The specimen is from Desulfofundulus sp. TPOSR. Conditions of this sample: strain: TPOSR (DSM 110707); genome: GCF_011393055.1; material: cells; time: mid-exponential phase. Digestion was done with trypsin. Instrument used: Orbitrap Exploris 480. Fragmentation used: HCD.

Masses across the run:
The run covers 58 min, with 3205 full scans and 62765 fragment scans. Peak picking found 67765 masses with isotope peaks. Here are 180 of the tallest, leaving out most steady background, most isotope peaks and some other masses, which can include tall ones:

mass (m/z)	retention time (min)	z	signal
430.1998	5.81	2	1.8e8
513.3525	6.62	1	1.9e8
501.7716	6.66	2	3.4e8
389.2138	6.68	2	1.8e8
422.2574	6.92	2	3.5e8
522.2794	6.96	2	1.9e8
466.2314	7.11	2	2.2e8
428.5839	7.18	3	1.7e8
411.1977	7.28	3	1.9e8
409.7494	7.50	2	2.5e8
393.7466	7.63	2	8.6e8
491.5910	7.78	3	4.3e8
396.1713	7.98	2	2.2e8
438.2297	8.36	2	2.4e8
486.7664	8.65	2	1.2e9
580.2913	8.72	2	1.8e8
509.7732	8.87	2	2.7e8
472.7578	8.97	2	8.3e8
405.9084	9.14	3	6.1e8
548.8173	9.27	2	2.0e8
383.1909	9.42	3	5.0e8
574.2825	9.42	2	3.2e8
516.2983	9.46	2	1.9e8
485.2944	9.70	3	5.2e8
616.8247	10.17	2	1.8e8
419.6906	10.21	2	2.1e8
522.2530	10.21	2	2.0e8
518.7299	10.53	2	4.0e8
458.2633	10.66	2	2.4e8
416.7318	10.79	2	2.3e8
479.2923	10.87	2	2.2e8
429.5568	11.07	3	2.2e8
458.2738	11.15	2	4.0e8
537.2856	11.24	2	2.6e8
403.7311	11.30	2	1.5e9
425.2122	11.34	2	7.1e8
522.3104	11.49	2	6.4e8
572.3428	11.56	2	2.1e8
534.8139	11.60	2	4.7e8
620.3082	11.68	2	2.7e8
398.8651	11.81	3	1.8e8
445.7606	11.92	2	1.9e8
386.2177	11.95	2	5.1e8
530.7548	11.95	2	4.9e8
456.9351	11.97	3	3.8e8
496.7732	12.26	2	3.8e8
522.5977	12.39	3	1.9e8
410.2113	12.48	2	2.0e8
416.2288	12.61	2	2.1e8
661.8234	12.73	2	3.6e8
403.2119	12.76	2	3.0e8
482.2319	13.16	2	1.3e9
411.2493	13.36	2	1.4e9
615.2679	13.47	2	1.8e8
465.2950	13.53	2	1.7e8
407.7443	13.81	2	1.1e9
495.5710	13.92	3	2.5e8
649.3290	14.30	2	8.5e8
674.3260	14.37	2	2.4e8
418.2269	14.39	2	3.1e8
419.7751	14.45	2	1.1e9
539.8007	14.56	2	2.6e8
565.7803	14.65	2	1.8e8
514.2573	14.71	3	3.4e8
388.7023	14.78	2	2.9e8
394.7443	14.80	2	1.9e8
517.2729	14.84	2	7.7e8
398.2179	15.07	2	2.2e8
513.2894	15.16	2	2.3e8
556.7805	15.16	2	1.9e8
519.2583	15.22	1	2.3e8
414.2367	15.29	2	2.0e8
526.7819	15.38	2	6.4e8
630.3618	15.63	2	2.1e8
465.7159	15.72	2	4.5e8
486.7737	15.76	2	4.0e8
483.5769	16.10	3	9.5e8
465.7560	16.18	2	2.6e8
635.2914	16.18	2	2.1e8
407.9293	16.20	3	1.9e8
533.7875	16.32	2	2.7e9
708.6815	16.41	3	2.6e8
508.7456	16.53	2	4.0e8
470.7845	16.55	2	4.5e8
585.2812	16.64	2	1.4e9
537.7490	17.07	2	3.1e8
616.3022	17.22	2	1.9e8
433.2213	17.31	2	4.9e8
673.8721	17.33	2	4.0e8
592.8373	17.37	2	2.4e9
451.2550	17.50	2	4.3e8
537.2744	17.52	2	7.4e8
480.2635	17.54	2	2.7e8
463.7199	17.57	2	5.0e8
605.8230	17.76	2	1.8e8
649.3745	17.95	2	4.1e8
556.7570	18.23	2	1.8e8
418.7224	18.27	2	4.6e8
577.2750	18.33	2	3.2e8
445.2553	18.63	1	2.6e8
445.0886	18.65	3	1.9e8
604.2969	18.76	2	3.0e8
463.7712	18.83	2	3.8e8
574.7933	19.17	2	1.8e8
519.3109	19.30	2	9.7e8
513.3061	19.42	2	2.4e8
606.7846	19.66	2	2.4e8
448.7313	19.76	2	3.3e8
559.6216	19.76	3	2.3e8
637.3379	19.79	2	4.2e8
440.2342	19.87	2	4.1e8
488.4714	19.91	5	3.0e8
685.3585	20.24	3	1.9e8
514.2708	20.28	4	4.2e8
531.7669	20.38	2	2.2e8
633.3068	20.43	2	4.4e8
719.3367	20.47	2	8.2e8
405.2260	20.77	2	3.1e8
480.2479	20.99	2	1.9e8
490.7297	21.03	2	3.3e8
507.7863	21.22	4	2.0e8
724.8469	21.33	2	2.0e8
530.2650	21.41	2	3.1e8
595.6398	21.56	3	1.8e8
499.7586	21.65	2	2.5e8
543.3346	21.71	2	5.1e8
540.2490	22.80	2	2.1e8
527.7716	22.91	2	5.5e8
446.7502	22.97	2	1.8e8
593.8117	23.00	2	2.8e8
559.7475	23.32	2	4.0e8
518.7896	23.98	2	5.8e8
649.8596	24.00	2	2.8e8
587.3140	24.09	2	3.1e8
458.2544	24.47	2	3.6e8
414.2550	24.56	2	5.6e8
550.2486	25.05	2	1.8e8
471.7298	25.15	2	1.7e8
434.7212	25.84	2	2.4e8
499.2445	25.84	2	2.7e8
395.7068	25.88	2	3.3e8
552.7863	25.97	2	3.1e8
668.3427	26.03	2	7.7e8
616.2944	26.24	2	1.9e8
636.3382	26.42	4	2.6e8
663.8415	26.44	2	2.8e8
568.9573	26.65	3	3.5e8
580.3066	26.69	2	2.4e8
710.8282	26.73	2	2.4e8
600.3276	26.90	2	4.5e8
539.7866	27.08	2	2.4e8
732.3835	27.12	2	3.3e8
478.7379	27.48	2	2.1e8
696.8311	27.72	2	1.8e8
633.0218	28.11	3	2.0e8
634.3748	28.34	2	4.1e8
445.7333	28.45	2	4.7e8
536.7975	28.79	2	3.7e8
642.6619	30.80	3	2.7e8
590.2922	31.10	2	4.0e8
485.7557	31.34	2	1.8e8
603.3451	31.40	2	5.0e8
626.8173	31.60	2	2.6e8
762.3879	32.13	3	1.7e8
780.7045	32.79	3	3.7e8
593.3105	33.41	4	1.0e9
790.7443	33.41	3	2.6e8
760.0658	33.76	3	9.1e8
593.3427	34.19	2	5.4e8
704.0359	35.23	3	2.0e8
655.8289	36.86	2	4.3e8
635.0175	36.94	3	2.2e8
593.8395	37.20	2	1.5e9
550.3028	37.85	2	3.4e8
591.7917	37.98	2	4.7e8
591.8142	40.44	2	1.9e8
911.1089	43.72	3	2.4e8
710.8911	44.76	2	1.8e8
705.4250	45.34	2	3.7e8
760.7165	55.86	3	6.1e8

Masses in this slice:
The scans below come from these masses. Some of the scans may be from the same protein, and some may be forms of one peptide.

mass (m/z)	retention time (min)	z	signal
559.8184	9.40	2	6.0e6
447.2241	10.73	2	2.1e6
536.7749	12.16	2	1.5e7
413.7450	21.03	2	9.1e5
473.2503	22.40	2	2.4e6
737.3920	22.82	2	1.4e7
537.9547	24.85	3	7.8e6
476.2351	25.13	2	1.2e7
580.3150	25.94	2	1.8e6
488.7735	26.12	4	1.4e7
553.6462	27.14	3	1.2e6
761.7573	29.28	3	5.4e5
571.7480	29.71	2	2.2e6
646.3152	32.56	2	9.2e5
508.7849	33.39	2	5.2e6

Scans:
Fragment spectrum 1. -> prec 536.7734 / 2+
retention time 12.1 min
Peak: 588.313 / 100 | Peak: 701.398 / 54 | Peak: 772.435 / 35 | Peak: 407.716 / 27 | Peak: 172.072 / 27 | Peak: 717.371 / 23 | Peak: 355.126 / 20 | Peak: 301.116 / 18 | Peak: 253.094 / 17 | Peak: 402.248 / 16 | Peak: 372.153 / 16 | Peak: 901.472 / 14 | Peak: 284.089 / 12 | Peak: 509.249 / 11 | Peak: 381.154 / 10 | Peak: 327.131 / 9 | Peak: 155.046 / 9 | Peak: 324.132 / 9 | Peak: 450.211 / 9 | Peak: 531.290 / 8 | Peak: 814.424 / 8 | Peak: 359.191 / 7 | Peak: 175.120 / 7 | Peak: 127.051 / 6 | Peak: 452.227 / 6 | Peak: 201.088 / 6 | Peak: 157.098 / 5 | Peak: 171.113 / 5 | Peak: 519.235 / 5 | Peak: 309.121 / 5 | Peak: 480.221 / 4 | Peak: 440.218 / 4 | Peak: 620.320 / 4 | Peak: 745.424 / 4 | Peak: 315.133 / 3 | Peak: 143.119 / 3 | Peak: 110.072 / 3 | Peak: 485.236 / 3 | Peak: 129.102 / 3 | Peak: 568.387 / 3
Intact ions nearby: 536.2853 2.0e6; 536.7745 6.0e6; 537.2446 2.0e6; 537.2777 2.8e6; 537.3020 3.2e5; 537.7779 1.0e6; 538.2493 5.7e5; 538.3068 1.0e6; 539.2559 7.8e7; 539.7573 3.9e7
Shortlist:
1) GNEAIGEGAVR 0.99
Marked peaks: 143.12 is int(IG-CO); 155.05 is b2-NH3; 171.11 is int(IG); 172.07 is b2; 175.12 is y1; 201.09 is int(EA); 284.09 is b3-NH3; 301.12 is b3; 315.13 is int(NEA); 355.13 is b4-NH3; 372.15 is b4; 402.25 is y4; 485.24 is b5; 531.29 is y5; 588.31 is y6; 701.40 is y7; 772.44 is y8; 901.47 is y9

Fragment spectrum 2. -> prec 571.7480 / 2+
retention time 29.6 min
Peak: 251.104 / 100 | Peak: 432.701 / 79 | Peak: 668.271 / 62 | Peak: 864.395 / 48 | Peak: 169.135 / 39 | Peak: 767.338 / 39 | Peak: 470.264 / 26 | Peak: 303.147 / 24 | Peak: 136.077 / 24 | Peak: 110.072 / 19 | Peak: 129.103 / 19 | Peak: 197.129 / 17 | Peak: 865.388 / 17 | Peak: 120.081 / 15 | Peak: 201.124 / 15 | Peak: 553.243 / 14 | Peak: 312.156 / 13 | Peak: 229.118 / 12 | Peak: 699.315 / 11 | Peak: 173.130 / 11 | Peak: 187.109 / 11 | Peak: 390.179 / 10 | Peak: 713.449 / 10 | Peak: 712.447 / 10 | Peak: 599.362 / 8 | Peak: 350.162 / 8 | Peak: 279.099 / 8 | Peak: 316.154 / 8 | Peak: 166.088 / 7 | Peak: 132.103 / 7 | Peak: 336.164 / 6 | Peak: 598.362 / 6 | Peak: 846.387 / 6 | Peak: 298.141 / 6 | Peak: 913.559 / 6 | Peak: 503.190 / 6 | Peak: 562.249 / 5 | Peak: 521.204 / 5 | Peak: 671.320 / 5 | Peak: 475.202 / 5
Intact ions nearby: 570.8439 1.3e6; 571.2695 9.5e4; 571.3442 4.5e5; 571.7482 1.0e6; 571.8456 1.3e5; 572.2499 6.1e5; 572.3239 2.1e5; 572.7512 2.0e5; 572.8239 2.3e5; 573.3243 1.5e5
Shortlist:
1) DYPVDYSHF 0.99
Marked peaks: 110.07 is immonium H; 120.08 is immonium F; 136.08 is immonium Y; 166.09 is y1; 169.14 is int(PV-CO); 197.13 is int(PV); 251.10 is a2; 279.10 is b2; 303.15 is y2; 312.16 is int(PVD); 390.18 is y3; 432.70 is y7 2+; 503.19 is int(DYSH); 553.24 is y4; 668.27 is y5; 699.32 is int(PVDYSH); 767.34 is y6; 846.39 is y7-H2O; 864.40 is y7

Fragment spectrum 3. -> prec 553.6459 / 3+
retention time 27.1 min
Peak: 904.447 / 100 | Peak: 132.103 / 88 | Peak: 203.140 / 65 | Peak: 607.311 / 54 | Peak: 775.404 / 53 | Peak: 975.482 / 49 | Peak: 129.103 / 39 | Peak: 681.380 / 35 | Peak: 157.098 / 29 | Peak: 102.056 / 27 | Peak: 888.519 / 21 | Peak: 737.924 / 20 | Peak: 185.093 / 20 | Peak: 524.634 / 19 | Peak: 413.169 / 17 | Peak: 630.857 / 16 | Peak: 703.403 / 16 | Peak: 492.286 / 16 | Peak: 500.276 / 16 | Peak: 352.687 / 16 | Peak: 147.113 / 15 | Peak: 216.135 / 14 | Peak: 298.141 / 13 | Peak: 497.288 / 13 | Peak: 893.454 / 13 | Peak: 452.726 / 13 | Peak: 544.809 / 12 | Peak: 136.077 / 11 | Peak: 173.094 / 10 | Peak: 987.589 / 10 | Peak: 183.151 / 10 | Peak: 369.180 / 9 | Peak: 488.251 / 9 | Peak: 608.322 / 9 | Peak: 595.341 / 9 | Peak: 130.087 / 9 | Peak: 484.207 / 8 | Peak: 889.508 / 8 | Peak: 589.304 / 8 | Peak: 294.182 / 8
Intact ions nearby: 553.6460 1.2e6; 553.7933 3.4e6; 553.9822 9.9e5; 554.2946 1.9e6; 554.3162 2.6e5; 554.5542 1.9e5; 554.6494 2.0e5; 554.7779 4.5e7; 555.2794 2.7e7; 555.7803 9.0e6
Shortlist:
1) SPLTAAMVGKTVGEAVK 0.99
Marked peaks: 102.06 is immonium E; 129.10 is y1-H2O; 130.09 is y1-NH3; 147.11 is y1; 157.10 is a2; 185.09 is b2; 492.29 is y15 3+; 524.63 is y16 3+; 595.34 is y12 2+; 630.86 is y13 2+; 681.38 is y14 2+; 703.40 is y7; 737.92 is y15 2+; 888.52 is y9; 987.59 is y10

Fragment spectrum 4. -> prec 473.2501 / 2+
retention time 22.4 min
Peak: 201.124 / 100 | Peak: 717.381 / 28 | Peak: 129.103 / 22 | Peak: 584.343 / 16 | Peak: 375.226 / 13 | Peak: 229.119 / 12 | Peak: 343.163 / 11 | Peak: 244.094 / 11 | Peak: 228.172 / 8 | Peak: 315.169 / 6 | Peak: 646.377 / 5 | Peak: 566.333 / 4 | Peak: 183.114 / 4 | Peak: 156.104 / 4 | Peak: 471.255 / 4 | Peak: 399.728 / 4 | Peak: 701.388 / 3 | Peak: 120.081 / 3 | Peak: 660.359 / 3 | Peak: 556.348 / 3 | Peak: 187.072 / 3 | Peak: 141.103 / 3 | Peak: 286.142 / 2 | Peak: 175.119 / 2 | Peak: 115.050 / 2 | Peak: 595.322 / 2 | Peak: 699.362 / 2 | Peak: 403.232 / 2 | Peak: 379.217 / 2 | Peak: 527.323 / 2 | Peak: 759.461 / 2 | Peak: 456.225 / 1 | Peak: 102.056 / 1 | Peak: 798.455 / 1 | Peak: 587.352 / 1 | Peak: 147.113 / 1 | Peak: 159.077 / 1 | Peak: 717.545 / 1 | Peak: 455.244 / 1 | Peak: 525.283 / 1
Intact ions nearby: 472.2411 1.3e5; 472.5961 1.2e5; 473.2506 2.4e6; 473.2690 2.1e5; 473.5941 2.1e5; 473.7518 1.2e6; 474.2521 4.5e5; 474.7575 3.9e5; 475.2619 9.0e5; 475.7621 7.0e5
Shortlist:
1) DIGGEVKLD 0.98
Marked peaks: 102.06 is immonium E; 115.05 is int(GG); 159.08 is int(GE-CO); 187.07 is int(GE); 201.12 is a2; 228.17 is int(VK); 229.12 is b2; 244.09 is int(GGE); 286.14 is b3; 315.17 is a4; 343.16 is b4; 375.23 is y3; 660.36 is y6; 717.38 is y7

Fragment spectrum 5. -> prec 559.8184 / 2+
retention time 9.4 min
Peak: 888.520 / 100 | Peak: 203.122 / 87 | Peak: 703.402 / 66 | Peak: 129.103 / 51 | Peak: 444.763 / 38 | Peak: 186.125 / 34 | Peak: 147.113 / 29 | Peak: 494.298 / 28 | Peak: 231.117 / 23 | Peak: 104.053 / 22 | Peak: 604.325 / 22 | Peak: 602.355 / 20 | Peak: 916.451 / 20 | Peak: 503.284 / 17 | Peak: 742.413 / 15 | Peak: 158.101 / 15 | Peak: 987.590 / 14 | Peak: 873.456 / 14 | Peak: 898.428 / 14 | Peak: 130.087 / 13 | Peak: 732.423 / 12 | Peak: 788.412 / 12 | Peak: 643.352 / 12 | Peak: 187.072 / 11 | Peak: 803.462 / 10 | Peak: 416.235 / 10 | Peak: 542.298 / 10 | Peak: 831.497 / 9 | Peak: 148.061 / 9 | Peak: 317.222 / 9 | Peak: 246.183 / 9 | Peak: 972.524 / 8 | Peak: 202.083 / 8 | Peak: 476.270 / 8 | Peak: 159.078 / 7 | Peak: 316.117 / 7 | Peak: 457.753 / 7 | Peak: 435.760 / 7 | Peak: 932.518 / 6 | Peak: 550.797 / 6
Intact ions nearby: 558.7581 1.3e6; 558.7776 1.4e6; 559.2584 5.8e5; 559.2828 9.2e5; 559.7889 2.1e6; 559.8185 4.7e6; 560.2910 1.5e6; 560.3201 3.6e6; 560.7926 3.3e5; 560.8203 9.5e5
Relative to scan 3, the neutral mass is about 540.29 Da lighter. Recurring here: that scan's y1, y7, y9 and y10.
Shortlist:
1) MVGKTVGEAVK 0.99
Marked peaks: 104.05 is immonium M; 129.10 is y1-H2O; 130.09 is y1-NH3; 147.11 is y1; 159.08 is int(GE-CO); 186.13 is int(GK); 187.07 is int(GE); 203.12 is a2; 231.12 is b2; 246.18 is y2; 317.22 is y3; 416.24 is b4; 435.76 is y9-H2O 2+; 444.76 is y9 2+; 494.30 is y10 2+; 503.28 is y5; 602.36 is y6; 703.40 is y7; 831.50 is y8; 873.46 is b9; 888.52 is y9; 972.52 is b10; 987.59 is y10

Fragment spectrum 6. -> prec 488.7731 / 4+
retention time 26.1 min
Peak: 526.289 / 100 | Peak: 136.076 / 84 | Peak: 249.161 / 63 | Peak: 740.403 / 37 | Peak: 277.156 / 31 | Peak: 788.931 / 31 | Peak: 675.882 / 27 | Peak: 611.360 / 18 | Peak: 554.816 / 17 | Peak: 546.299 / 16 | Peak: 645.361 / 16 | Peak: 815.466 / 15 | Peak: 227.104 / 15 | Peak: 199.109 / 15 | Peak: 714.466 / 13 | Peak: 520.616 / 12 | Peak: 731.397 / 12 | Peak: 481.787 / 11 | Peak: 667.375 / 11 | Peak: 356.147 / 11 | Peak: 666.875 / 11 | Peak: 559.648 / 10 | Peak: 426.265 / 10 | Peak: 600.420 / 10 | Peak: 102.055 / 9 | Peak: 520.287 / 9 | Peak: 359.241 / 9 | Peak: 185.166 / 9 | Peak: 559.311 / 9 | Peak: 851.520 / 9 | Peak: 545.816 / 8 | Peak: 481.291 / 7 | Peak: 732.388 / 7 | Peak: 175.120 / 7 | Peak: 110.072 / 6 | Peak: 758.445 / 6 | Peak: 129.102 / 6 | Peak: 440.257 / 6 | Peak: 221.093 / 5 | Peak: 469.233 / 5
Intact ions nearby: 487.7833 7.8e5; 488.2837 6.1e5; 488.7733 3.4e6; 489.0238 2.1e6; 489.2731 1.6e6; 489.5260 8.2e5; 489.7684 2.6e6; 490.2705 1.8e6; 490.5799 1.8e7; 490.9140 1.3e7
Shortlist:
1) YIVPEELEQHNLKLAR 0.99
Marked peaks: 102.06 is immonium E; 110.07 is immonium H; 136.08 is immonium Y; 175.12 is y1; 199.11 is int(PE-CO); 227.10 is int(PE); 249.16 is a2; 277.16 is b2; 356.15 is int(PEE); 359.24 is y3; 426.27 is y7 2+; 469.23 is int(PEEL); 481.79 is y8-NH3 2+; 526.29 is y13 3+; 545.82 is y9-H2O 2+; 546.30 is y9-NH3 2+; 554.82 is y9 2+; 559.31 is y14 3+; 559.65 is y14 3+ M+1; 600.42 is y5; 611.36 is y10 2+; 666.88 is y11-H2O 2+; 667.38 is y11-NH3 2+; 675.88 is y11 2+; 714.47 is y6; 731.40 is y12-H2O 2+; 740.40 is y12 2+; 788.93 is y13 2+; 851.52 is y7

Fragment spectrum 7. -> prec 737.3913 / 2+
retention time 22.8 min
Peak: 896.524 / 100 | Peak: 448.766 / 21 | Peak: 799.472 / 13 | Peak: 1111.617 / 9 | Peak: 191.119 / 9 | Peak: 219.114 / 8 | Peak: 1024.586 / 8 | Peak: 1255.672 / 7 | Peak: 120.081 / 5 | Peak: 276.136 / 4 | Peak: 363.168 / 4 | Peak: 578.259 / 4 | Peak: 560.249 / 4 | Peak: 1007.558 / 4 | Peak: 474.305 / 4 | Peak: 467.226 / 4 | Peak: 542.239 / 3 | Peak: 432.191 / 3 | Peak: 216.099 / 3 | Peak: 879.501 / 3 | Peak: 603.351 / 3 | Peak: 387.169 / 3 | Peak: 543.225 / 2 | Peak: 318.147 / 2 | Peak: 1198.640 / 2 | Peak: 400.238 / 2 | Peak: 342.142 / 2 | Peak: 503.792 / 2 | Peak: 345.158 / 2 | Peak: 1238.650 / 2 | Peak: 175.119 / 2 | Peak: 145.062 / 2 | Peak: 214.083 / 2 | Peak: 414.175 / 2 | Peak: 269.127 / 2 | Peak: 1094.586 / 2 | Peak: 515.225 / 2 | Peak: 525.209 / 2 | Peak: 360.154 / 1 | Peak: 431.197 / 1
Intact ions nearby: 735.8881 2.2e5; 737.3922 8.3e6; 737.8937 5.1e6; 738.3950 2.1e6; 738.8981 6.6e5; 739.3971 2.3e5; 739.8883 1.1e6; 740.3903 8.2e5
Shortlist:
1) AFGSSQPPVETVVR 0.99
Marked peaks: 120.08 is immonium F; 145.06 is int(GS); 175.12 is y1; 191.12 is a2; 216.10 is int(SQ); 219.11 is b2; 276.14 is b3; 345.16 is b4-H2O; 360.15 is int(GSSQ); 363.17 is b4; 400.24 is y7 2+; 432.19 is b5-H2O; 448.77 is y8 2+; 474.31 is y4; 503.79 is y9-H2O 2+; 560.25 is b6-H2O; 578.26 is b6; 603.35 is y5; 799.47 is y7; 879.50 is y8-NH3; 896.52 is y8; 1007.56 is y9-NH3; 1024.59 is y9; 1094.59 is y10-NH3; 1111.62 is y10; 1198.64 is y11; 1238.65 is y12-NH3; 1255.67 is y12

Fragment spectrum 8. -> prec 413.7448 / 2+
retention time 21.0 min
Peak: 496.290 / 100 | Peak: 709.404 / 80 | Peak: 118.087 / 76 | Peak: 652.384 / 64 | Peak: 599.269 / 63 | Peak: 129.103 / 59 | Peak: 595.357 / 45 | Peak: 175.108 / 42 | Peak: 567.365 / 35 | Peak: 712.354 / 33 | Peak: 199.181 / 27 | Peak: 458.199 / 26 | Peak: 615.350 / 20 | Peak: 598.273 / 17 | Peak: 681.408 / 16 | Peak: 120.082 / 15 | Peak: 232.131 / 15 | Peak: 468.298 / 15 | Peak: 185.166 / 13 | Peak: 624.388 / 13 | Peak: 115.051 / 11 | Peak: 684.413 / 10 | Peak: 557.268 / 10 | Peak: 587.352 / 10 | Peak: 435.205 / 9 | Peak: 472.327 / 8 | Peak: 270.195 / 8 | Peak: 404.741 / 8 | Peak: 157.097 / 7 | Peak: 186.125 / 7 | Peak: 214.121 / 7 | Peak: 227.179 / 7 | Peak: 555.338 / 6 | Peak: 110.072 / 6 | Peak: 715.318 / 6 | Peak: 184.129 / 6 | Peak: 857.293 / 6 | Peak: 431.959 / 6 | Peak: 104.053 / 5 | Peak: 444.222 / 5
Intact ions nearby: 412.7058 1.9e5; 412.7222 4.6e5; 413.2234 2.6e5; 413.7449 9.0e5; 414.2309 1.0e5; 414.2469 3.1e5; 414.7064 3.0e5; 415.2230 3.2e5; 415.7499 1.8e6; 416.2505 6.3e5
Shortlist:
1) RLPEVGGV 0.98
Marked peaks: 115.05 is int(GG); 118.09 is y1; 157.10 is y2-H2O; 175.11 is y2; 214.12 is y3-H2O; 232.13 is y3; 270.20 is b2; 404.74 is parent-H2O 2+; 468.30 is a4; 496.29 is b4; 567.37 is a5; 595.36 is b5; 624.39 is a6; 652.38 is b6; 681.41 is a7; 709.40 is b7

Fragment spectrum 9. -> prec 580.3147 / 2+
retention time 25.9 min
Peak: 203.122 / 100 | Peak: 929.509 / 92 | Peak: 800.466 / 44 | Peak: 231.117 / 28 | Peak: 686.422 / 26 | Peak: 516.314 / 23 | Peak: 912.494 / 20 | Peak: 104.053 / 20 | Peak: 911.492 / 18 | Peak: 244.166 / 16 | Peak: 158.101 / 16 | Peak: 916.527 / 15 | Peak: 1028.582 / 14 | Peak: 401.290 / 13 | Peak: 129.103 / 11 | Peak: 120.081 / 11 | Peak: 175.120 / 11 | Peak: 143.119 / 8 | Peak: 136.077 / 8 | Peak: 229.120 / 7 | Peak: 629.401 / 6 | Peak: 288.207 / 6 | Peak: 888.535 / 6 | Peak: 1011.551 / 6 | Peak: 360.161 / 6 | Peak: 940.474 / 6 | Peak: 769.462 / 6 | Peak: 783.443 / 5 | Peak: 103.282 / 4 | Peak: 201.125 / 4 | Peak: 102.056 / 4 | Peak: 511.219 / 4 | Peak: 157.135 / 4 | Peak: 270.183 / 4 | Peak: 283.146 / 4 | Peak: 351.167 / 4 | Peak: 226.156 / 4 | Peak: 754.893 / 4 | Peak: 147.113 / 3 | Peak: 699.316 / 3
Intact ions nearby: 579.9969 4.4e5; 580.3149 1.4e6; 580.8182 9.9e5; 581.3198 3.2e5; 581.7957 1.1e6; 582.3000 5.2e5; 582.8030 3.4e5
Shortlist:
1) MVENGIDIIR 0.99
Marked peaks: 102.06 is immonium E; 104.05 is immonium M; 175.12 is y1; 201.13 is int(VE-CO); 203.12 is a2; 229.12 is int(VE); 231.12 is b2; 288.21 is y2; 360.16 is b3; 401.29 is y3; 516.31 is y4; 629.40 is y5; 686.42 is y6; 783.44 is y7-NH3; 800.47 is y7; 911.49 is y8-H2O; 912.49 is y8-H2O M+1; 929.51 is y8; 1011.55 is y9-NH3; 1028.58 is y9

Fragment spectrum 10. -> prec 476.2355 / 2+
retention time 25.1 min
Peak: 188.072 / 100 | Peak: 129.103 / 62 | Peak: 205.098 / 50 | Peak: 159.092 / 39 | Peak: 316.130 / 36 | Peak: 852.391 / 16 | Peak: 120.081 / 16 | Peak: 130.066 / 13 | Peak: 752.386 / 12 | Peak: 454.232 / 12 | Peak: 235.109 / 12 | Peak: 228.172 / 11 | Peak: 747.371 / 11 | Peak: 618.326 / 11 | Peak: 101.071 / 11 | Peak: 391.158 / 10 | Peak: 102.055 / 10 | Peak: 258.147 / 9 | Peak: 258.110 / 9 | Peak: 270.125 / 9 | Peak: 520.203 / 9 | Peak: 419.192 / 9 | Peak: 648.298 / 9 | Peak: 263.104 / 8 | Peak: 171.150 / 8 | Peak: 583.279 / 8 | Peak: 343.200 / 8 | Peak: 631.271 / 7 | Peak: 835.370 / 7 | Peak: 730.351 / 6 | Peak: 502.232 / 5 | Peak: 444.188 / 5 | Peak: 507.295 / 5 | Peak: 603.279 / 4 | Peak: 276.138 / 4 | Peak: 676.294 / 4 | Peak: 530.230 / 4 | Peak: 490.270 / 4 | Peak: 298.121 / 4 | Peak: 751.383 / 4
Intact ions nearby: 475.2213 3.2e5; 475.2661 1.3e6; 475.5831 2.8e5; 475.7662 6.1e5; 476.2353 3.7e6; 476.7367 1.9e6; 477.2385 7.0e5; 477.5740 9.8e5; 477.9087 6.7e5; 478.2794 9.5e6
Shortlist:
1) VKDFQEW 0.99
Marked peaks: 101.07 is immonium Q; 102.06 is immonium E; 120.08 is immonium F; 159.09 is immonium W; 205.10 is y1; 228.17 is b2; 316.13 is y2-H2O; 343.20 is b3; 444.19 is y3-H2O; 490.27 is b4; 520.20 is int(DFQE); 618.33 is b5; 730.35 is b6-NH3; 747.37 is b6; 835.37 is y6-NH3; 852.39 is y6

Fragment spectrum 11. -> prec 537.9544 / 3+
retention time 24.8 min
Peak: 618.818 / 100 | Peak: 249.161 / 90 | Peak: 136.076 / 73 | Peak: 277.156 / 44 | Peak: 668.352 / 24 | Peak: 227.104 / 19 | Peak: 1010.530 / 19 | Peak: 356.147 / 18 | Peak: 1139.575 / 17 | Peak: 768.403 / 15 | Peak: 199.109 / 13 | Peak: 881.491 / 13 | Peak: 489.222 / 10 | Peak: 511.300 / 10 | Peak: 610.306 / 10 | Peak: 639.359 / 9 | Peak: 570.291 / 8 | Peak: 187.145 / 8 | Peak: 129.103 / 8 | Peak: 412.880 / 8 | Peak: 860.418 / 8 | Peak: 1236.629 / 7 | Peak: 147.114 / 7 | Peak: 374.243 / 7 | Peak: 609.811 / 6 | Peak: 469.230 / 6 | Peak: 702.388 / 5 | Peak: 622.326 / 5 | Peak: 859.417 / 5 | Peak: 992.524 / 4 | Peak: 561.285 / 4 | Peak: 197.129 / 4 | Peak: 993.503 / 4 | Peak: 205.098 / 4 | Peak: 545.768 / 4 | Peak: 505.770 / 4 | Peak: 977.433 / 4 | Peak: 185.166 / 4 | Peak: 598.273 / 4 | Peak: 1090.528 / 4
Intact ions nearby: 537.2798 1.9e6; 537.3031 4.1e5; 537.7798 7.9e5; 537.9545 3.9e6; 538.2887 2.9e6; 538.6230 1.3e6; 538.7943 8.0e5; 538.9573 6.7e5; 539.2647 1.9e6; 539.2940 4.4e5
Relative to scan 6, this peptide measures about 340.22 Da lighter. Shared peaks include that scan's b2. Moved by the same mass, divided by the ion's charge: scan 6's y6 to 374.24 (y3 here), y7 to 511.30 (y4 here), y11 2+ to 505.77 (y8 2+ here), y12 2+ to 570.29 (y9 2+ here), y13 2+ to 618.82 (y10 2+ here).
Shortlist:
1) YIVPEELEQHNLK 0.99
Marked peaks: 129.10 is y1-H2O; 136.08 is immonium Y; 147.11 is y1; 197.13 is int(VP); 199.11 is int(PE-CO); 227.10 is int(PE); 249.16 is a2; 277.16 is b2; 356.15 is int(PEE); 374.24 is y3; 412.88 is y10 3+; 469.23 is int(PEEL); 505.77 is y8 2+; 511.30 is y4; 561.29 is y9-H2O 2+; 570.29 is y9 2+; 598.27 is int(PEELE); 609.81 is y10-H2O 2+; 610.31 is y10-NH3 2+; 618.82 is y10 2+; 639.36 is y5; 668.35 is y11 2+; 768.40 is y6; 881.49 is y7; 992.52 is y8-H2O; 993.50 is y8-NH3; 1010.53 is y8; 1139.58 is y9; 1236.63 is y10

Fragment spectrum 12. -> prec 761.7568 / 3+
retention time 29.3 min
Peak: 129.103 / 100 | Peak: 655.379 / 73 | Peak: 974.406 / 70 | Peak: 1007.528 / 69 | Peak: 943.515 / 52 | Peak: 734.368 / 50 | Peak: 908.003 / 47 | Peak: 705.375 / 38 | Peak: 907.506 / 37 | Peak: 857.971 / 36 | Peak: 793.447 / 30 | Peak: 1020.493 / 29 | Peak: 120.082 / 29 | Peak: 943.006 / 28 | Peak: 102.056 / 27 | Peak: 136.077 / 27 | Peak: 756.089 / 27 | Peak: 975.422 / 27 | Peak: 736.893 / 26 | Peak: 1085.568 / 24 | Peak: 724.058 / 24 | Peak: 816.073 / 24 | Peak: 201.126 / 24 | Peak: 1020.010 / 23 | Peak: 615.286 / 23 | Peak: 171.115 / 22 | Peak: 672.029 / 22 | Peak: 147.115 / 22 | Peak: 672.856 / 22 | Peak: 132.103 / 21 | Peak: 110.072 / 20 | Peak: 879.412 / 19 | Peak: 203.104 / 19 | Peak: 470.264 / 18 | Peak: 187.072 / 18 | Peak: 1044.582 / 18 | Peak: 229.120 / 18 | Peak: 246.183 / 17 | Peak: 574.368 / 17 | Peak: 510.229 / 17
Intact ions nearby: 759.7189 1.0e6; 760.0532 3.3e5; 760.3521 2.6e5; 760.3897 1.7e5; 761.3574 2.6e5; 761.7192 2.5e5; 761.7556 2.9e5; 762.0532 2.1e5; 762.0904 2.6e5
Shortlist:
1) LGVEAVELKWGQGAKDIGGEVK 0.99
Marked peaks: 102.06 is immonium E; 129.10 is y1-H2O; 147.12 is y1; 171.12 is b2; 246.18 is y2; 470.26 is b5; 672.03 is y19 3+; 672.86 is y13 2+; 724.06 is y21 3+; 736.89 is y14 2+; 756.09 is parent-NH3 3+; 793.45 is y15 2+; 857.97 is y16 2+; 907.51 is y17 2+; 908.00 is y17 2+ M+1; 943.01 is y18 2+; 943.52 is y18 2+ M+1; 1007.53 is y19 2+; 1085.57 is y21 2+

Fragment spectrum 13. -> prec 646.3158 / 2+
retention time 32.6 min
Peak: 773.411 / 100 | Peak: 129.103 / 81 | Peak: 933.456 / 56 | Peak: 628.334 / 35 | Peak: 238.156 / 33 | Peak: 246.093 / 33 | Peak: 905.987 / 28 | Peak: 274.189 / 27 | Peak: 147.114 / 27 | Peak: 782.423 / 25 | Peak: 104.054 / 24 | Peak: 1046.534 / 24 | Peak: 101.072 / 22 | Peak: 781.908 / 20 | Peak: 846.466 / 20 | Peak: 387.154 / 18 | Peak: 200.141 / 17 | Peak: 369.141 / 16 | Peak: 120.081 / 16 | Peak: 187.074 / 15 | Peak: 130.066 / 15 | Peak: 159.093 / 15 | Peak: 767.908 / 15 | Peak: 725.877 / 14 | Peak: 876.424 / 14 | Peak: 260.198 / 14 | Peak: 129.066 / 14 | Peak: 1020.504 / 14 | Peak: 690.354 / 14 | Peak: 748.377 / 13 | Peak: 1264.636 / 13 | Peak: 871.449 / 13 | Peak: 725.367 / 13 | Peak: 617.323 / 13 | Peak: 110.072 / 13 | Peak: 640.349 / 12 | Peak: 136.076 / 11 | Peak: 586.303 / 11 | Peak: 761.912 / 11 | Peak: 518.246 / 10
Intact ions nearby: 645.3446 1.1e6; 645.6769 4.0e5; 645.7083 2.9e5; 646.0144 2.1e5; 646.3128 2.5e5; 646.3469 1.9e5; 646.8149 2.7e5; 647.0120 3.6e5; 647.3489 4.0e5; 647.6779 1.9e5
Shortlist:
1) MNLGQMVEDVR 0.99
Marked peaks: 101.07 is immonium Q; 104.05 is immonium M; 246.09 is b2; 274.19 is y2; 617.32 is y5; 748.38 is y6; 876.42 is y7; 933.46 is y8; 1046.53 is y9

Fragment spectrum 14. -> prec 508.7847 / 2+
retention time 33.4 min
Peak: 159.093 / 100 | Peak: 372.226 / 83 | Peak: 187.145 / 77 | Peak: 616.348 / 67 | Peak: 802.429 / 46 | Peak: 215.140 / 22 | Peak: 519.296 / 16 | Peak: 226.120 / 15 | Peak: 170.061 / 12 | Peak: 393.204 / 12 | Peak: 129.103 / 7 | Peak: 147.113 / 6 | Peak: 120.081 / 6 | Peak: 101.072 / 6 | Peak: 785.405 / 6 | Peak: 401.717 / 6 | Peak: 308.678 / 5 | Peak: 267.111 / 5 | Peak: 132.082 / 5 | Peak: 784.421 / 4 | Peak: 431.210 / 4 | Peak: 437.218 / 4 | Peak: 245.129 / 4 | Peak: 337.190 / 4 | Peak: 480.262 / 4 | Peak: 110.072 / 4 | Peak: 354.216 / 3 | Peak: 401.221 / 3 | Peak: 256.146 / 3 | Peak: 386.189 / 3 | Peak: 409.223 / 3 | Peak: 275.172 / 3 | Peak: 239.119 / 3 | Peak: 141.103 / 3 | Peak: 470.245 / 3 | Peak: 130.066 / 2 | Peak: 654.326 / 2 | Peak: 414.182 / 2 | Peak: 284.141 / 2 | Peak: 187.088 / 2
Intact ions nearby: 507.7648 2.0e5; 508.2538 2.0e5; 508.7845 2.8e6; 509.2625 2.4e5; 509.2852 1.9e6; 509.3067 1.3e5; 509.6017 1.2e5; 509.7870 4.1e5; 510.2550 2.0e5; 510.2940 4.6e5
Shortlist:
1) TLWPFPQK 0.99
Marked peaks: 101.07 is immonium Q; 120.08 is immonium F; 129.10 is y1-H2O; 147.11 is y1; 159.09 is immonium W; 187.15 is a2; 215.14 is b2; 226.12 is int(PQ); 245.13 is int(PF); 256.15 is int(WP-CO); 275.17 is y2; 284.14 is int(WP); 308.68 is y5 2+; 354.22 is y3-H2O; 372.23 is y3; 393.20 is y6-NH3 2+; 401.22 is b3; 401.72 is y6 2+; 431.21 is int(WPF); 470.25 is int(PFPQ); 480.26 is b4-H2O; 519.30 is y4; 616.35 is y5; 785.41 is y6-NH3; 802.43 is y6

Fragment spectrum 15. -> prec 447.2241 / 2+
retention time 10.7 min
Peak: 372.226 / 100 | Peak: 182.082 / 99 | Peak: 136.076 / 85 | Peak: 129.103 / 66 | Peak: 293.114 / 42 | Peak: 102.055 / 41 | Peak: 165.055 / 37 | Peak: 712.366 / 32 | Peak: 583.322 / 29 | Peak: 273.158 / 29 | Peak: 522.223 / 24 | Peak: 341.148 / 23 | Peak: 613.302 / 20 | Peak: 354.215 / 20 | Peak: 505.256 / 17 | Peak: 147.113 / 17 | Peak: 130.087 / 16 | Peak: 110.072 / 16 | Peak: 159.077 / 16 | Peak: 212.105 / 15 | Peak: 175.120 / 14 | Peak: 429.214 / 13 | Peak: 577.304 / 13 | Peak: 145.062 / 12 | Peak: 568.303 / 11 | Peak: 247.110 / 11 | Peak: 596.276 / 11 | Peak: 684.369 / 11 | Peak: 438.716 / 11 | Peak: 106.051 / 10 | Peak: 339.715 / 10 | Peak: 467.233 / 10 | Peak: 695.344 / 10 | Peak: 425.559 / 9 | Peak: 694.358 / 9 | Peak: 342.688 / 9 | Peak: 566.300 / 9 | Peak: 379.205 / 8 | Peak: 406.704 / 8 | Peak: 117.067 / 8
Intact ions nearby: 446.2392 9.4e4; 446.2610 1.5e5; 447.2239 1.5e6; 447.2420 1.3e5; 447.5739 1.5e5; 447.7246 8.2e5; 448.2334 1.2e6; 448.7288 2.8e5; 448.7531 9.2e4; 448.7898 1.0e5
Shortlist:
1) SGKVPNEY 0.98
Marked peaks: 102.06 is immonium E; 117.07 is a2; 136.08 is immonium Y; 145.06 is b2; 182.08 is y1; 212.11 is int(PN); 273.16 is b3; 293.11 is y2-H2O; 341.15 is int(PNE); 354.22 is b4-H2O; 372.23 is b4; 522.22 is y4; 566.30 is b6-NH3; 583.32 is b6; 684.37 is a7; 694.36 is b7-H2O; 695.34 is b7-NH3; 712.37 is b7

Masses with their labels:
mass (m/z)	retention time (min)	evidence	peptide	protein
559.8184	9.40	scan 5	MVGKTVGEAVK	Glutamate synthase domain-containing protein 2 (A0A1M6JKA8)
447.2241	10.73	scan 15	SGKVPNEY	Glutamate synthase domain-containing protein 2 (A0A1M6JKA8)
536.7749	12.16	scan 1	GNEAIGEGAVR	2-oxoglutarate ferredoxin oxidoreductase subunit alpha (A0A1M6I7F4)
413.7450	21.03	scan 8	RLPEVGGV	2-oxoglutarate ferredoxin oxidoreductase subunit alpha (A0A1M6I7F4)
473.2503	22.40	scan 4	DIGGEVKLD	Glutamate synthase domain-containing protein 2 (A0A1M6JKA8)
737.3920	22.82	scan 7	AFGSSQPPVETVVR	Oxaloacetate decarboxylase, alpha subunit (A0A1M6GL86)
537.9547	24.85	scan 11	YIVPEELEQHNLK	2-oxoglutarate ferredoxin oxidoreductase subunit alpha (A0A1M6I7F4)
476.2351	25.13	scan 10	VKDFQEW	Glutamate synthase domain-containing protein 2 (A0A1M6JKA8)
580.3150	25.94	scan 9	MVENGIDIIR	a variant or close relative of Oxaloacetate decarboxylase, alpha subunit (A0A1M6GL86)
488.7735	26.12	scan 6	YIVPEELEQHNLKLAR	2-oxoglutarate ferredoxin oxidoreductase subunit alpha (A0A1M6I7F4)
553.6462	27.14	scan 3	SPLTAAMVGKTVGEAVK	Glutamate synthase domain-containing protein 2 (A0A1M6JKA8)
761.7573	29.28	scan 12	LGVEAVELKWGQGAKDIGGEVK	Glutamate synthase domain-containing protein 2 (A0A1M6JKA8)
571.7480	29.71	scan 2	DYPVDYSHF	Glutamate synthase domain-containing protein 2 (A0A1M6JKA8)
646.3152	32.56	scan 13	MNLGQMVEDVR	2-oxoglutarate ferredoxin oxidoreductase subunit alpha (A0A1M6I7F4)
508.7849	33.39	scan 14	TLWPFPQK	2-oxoglutarate ferredoxin oxidoreductase subunit alpha (A0A1M6I7F4)

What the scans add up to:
- Scans 1, 6, 8, 11, 13 and 14: 6 peptides of 2-oxoglutarate ferredoxin oxidoreductase subunit alpha (SAMN02745219_02230, A0A1M6I7F4, Desulfofundulus thermosubterraneus). These scans cover residues 8-18, 42-49, 211-226, 281-288 and 305-315 of its 353 residues.
- Scans 2, 3, 4, 5, 10, 12 and 15: 7 peptides of Glutamate synthase domain-containing protein 2 (SAMN02745219_02632, A0A1M6JKA8, Desulfofundulus thermosubterraneus). These scans cover residues 69-77, 178-184, 212-235 and 406-430 of its 526 residues.
- Scans 7 and 9: 2 peptides of Oxaloacetate decarboxylase, alpha subunit (SAMN02745219_01775, A0A1M6GL86, Desulfofundulus thermosubterraneus) or of its close relatives.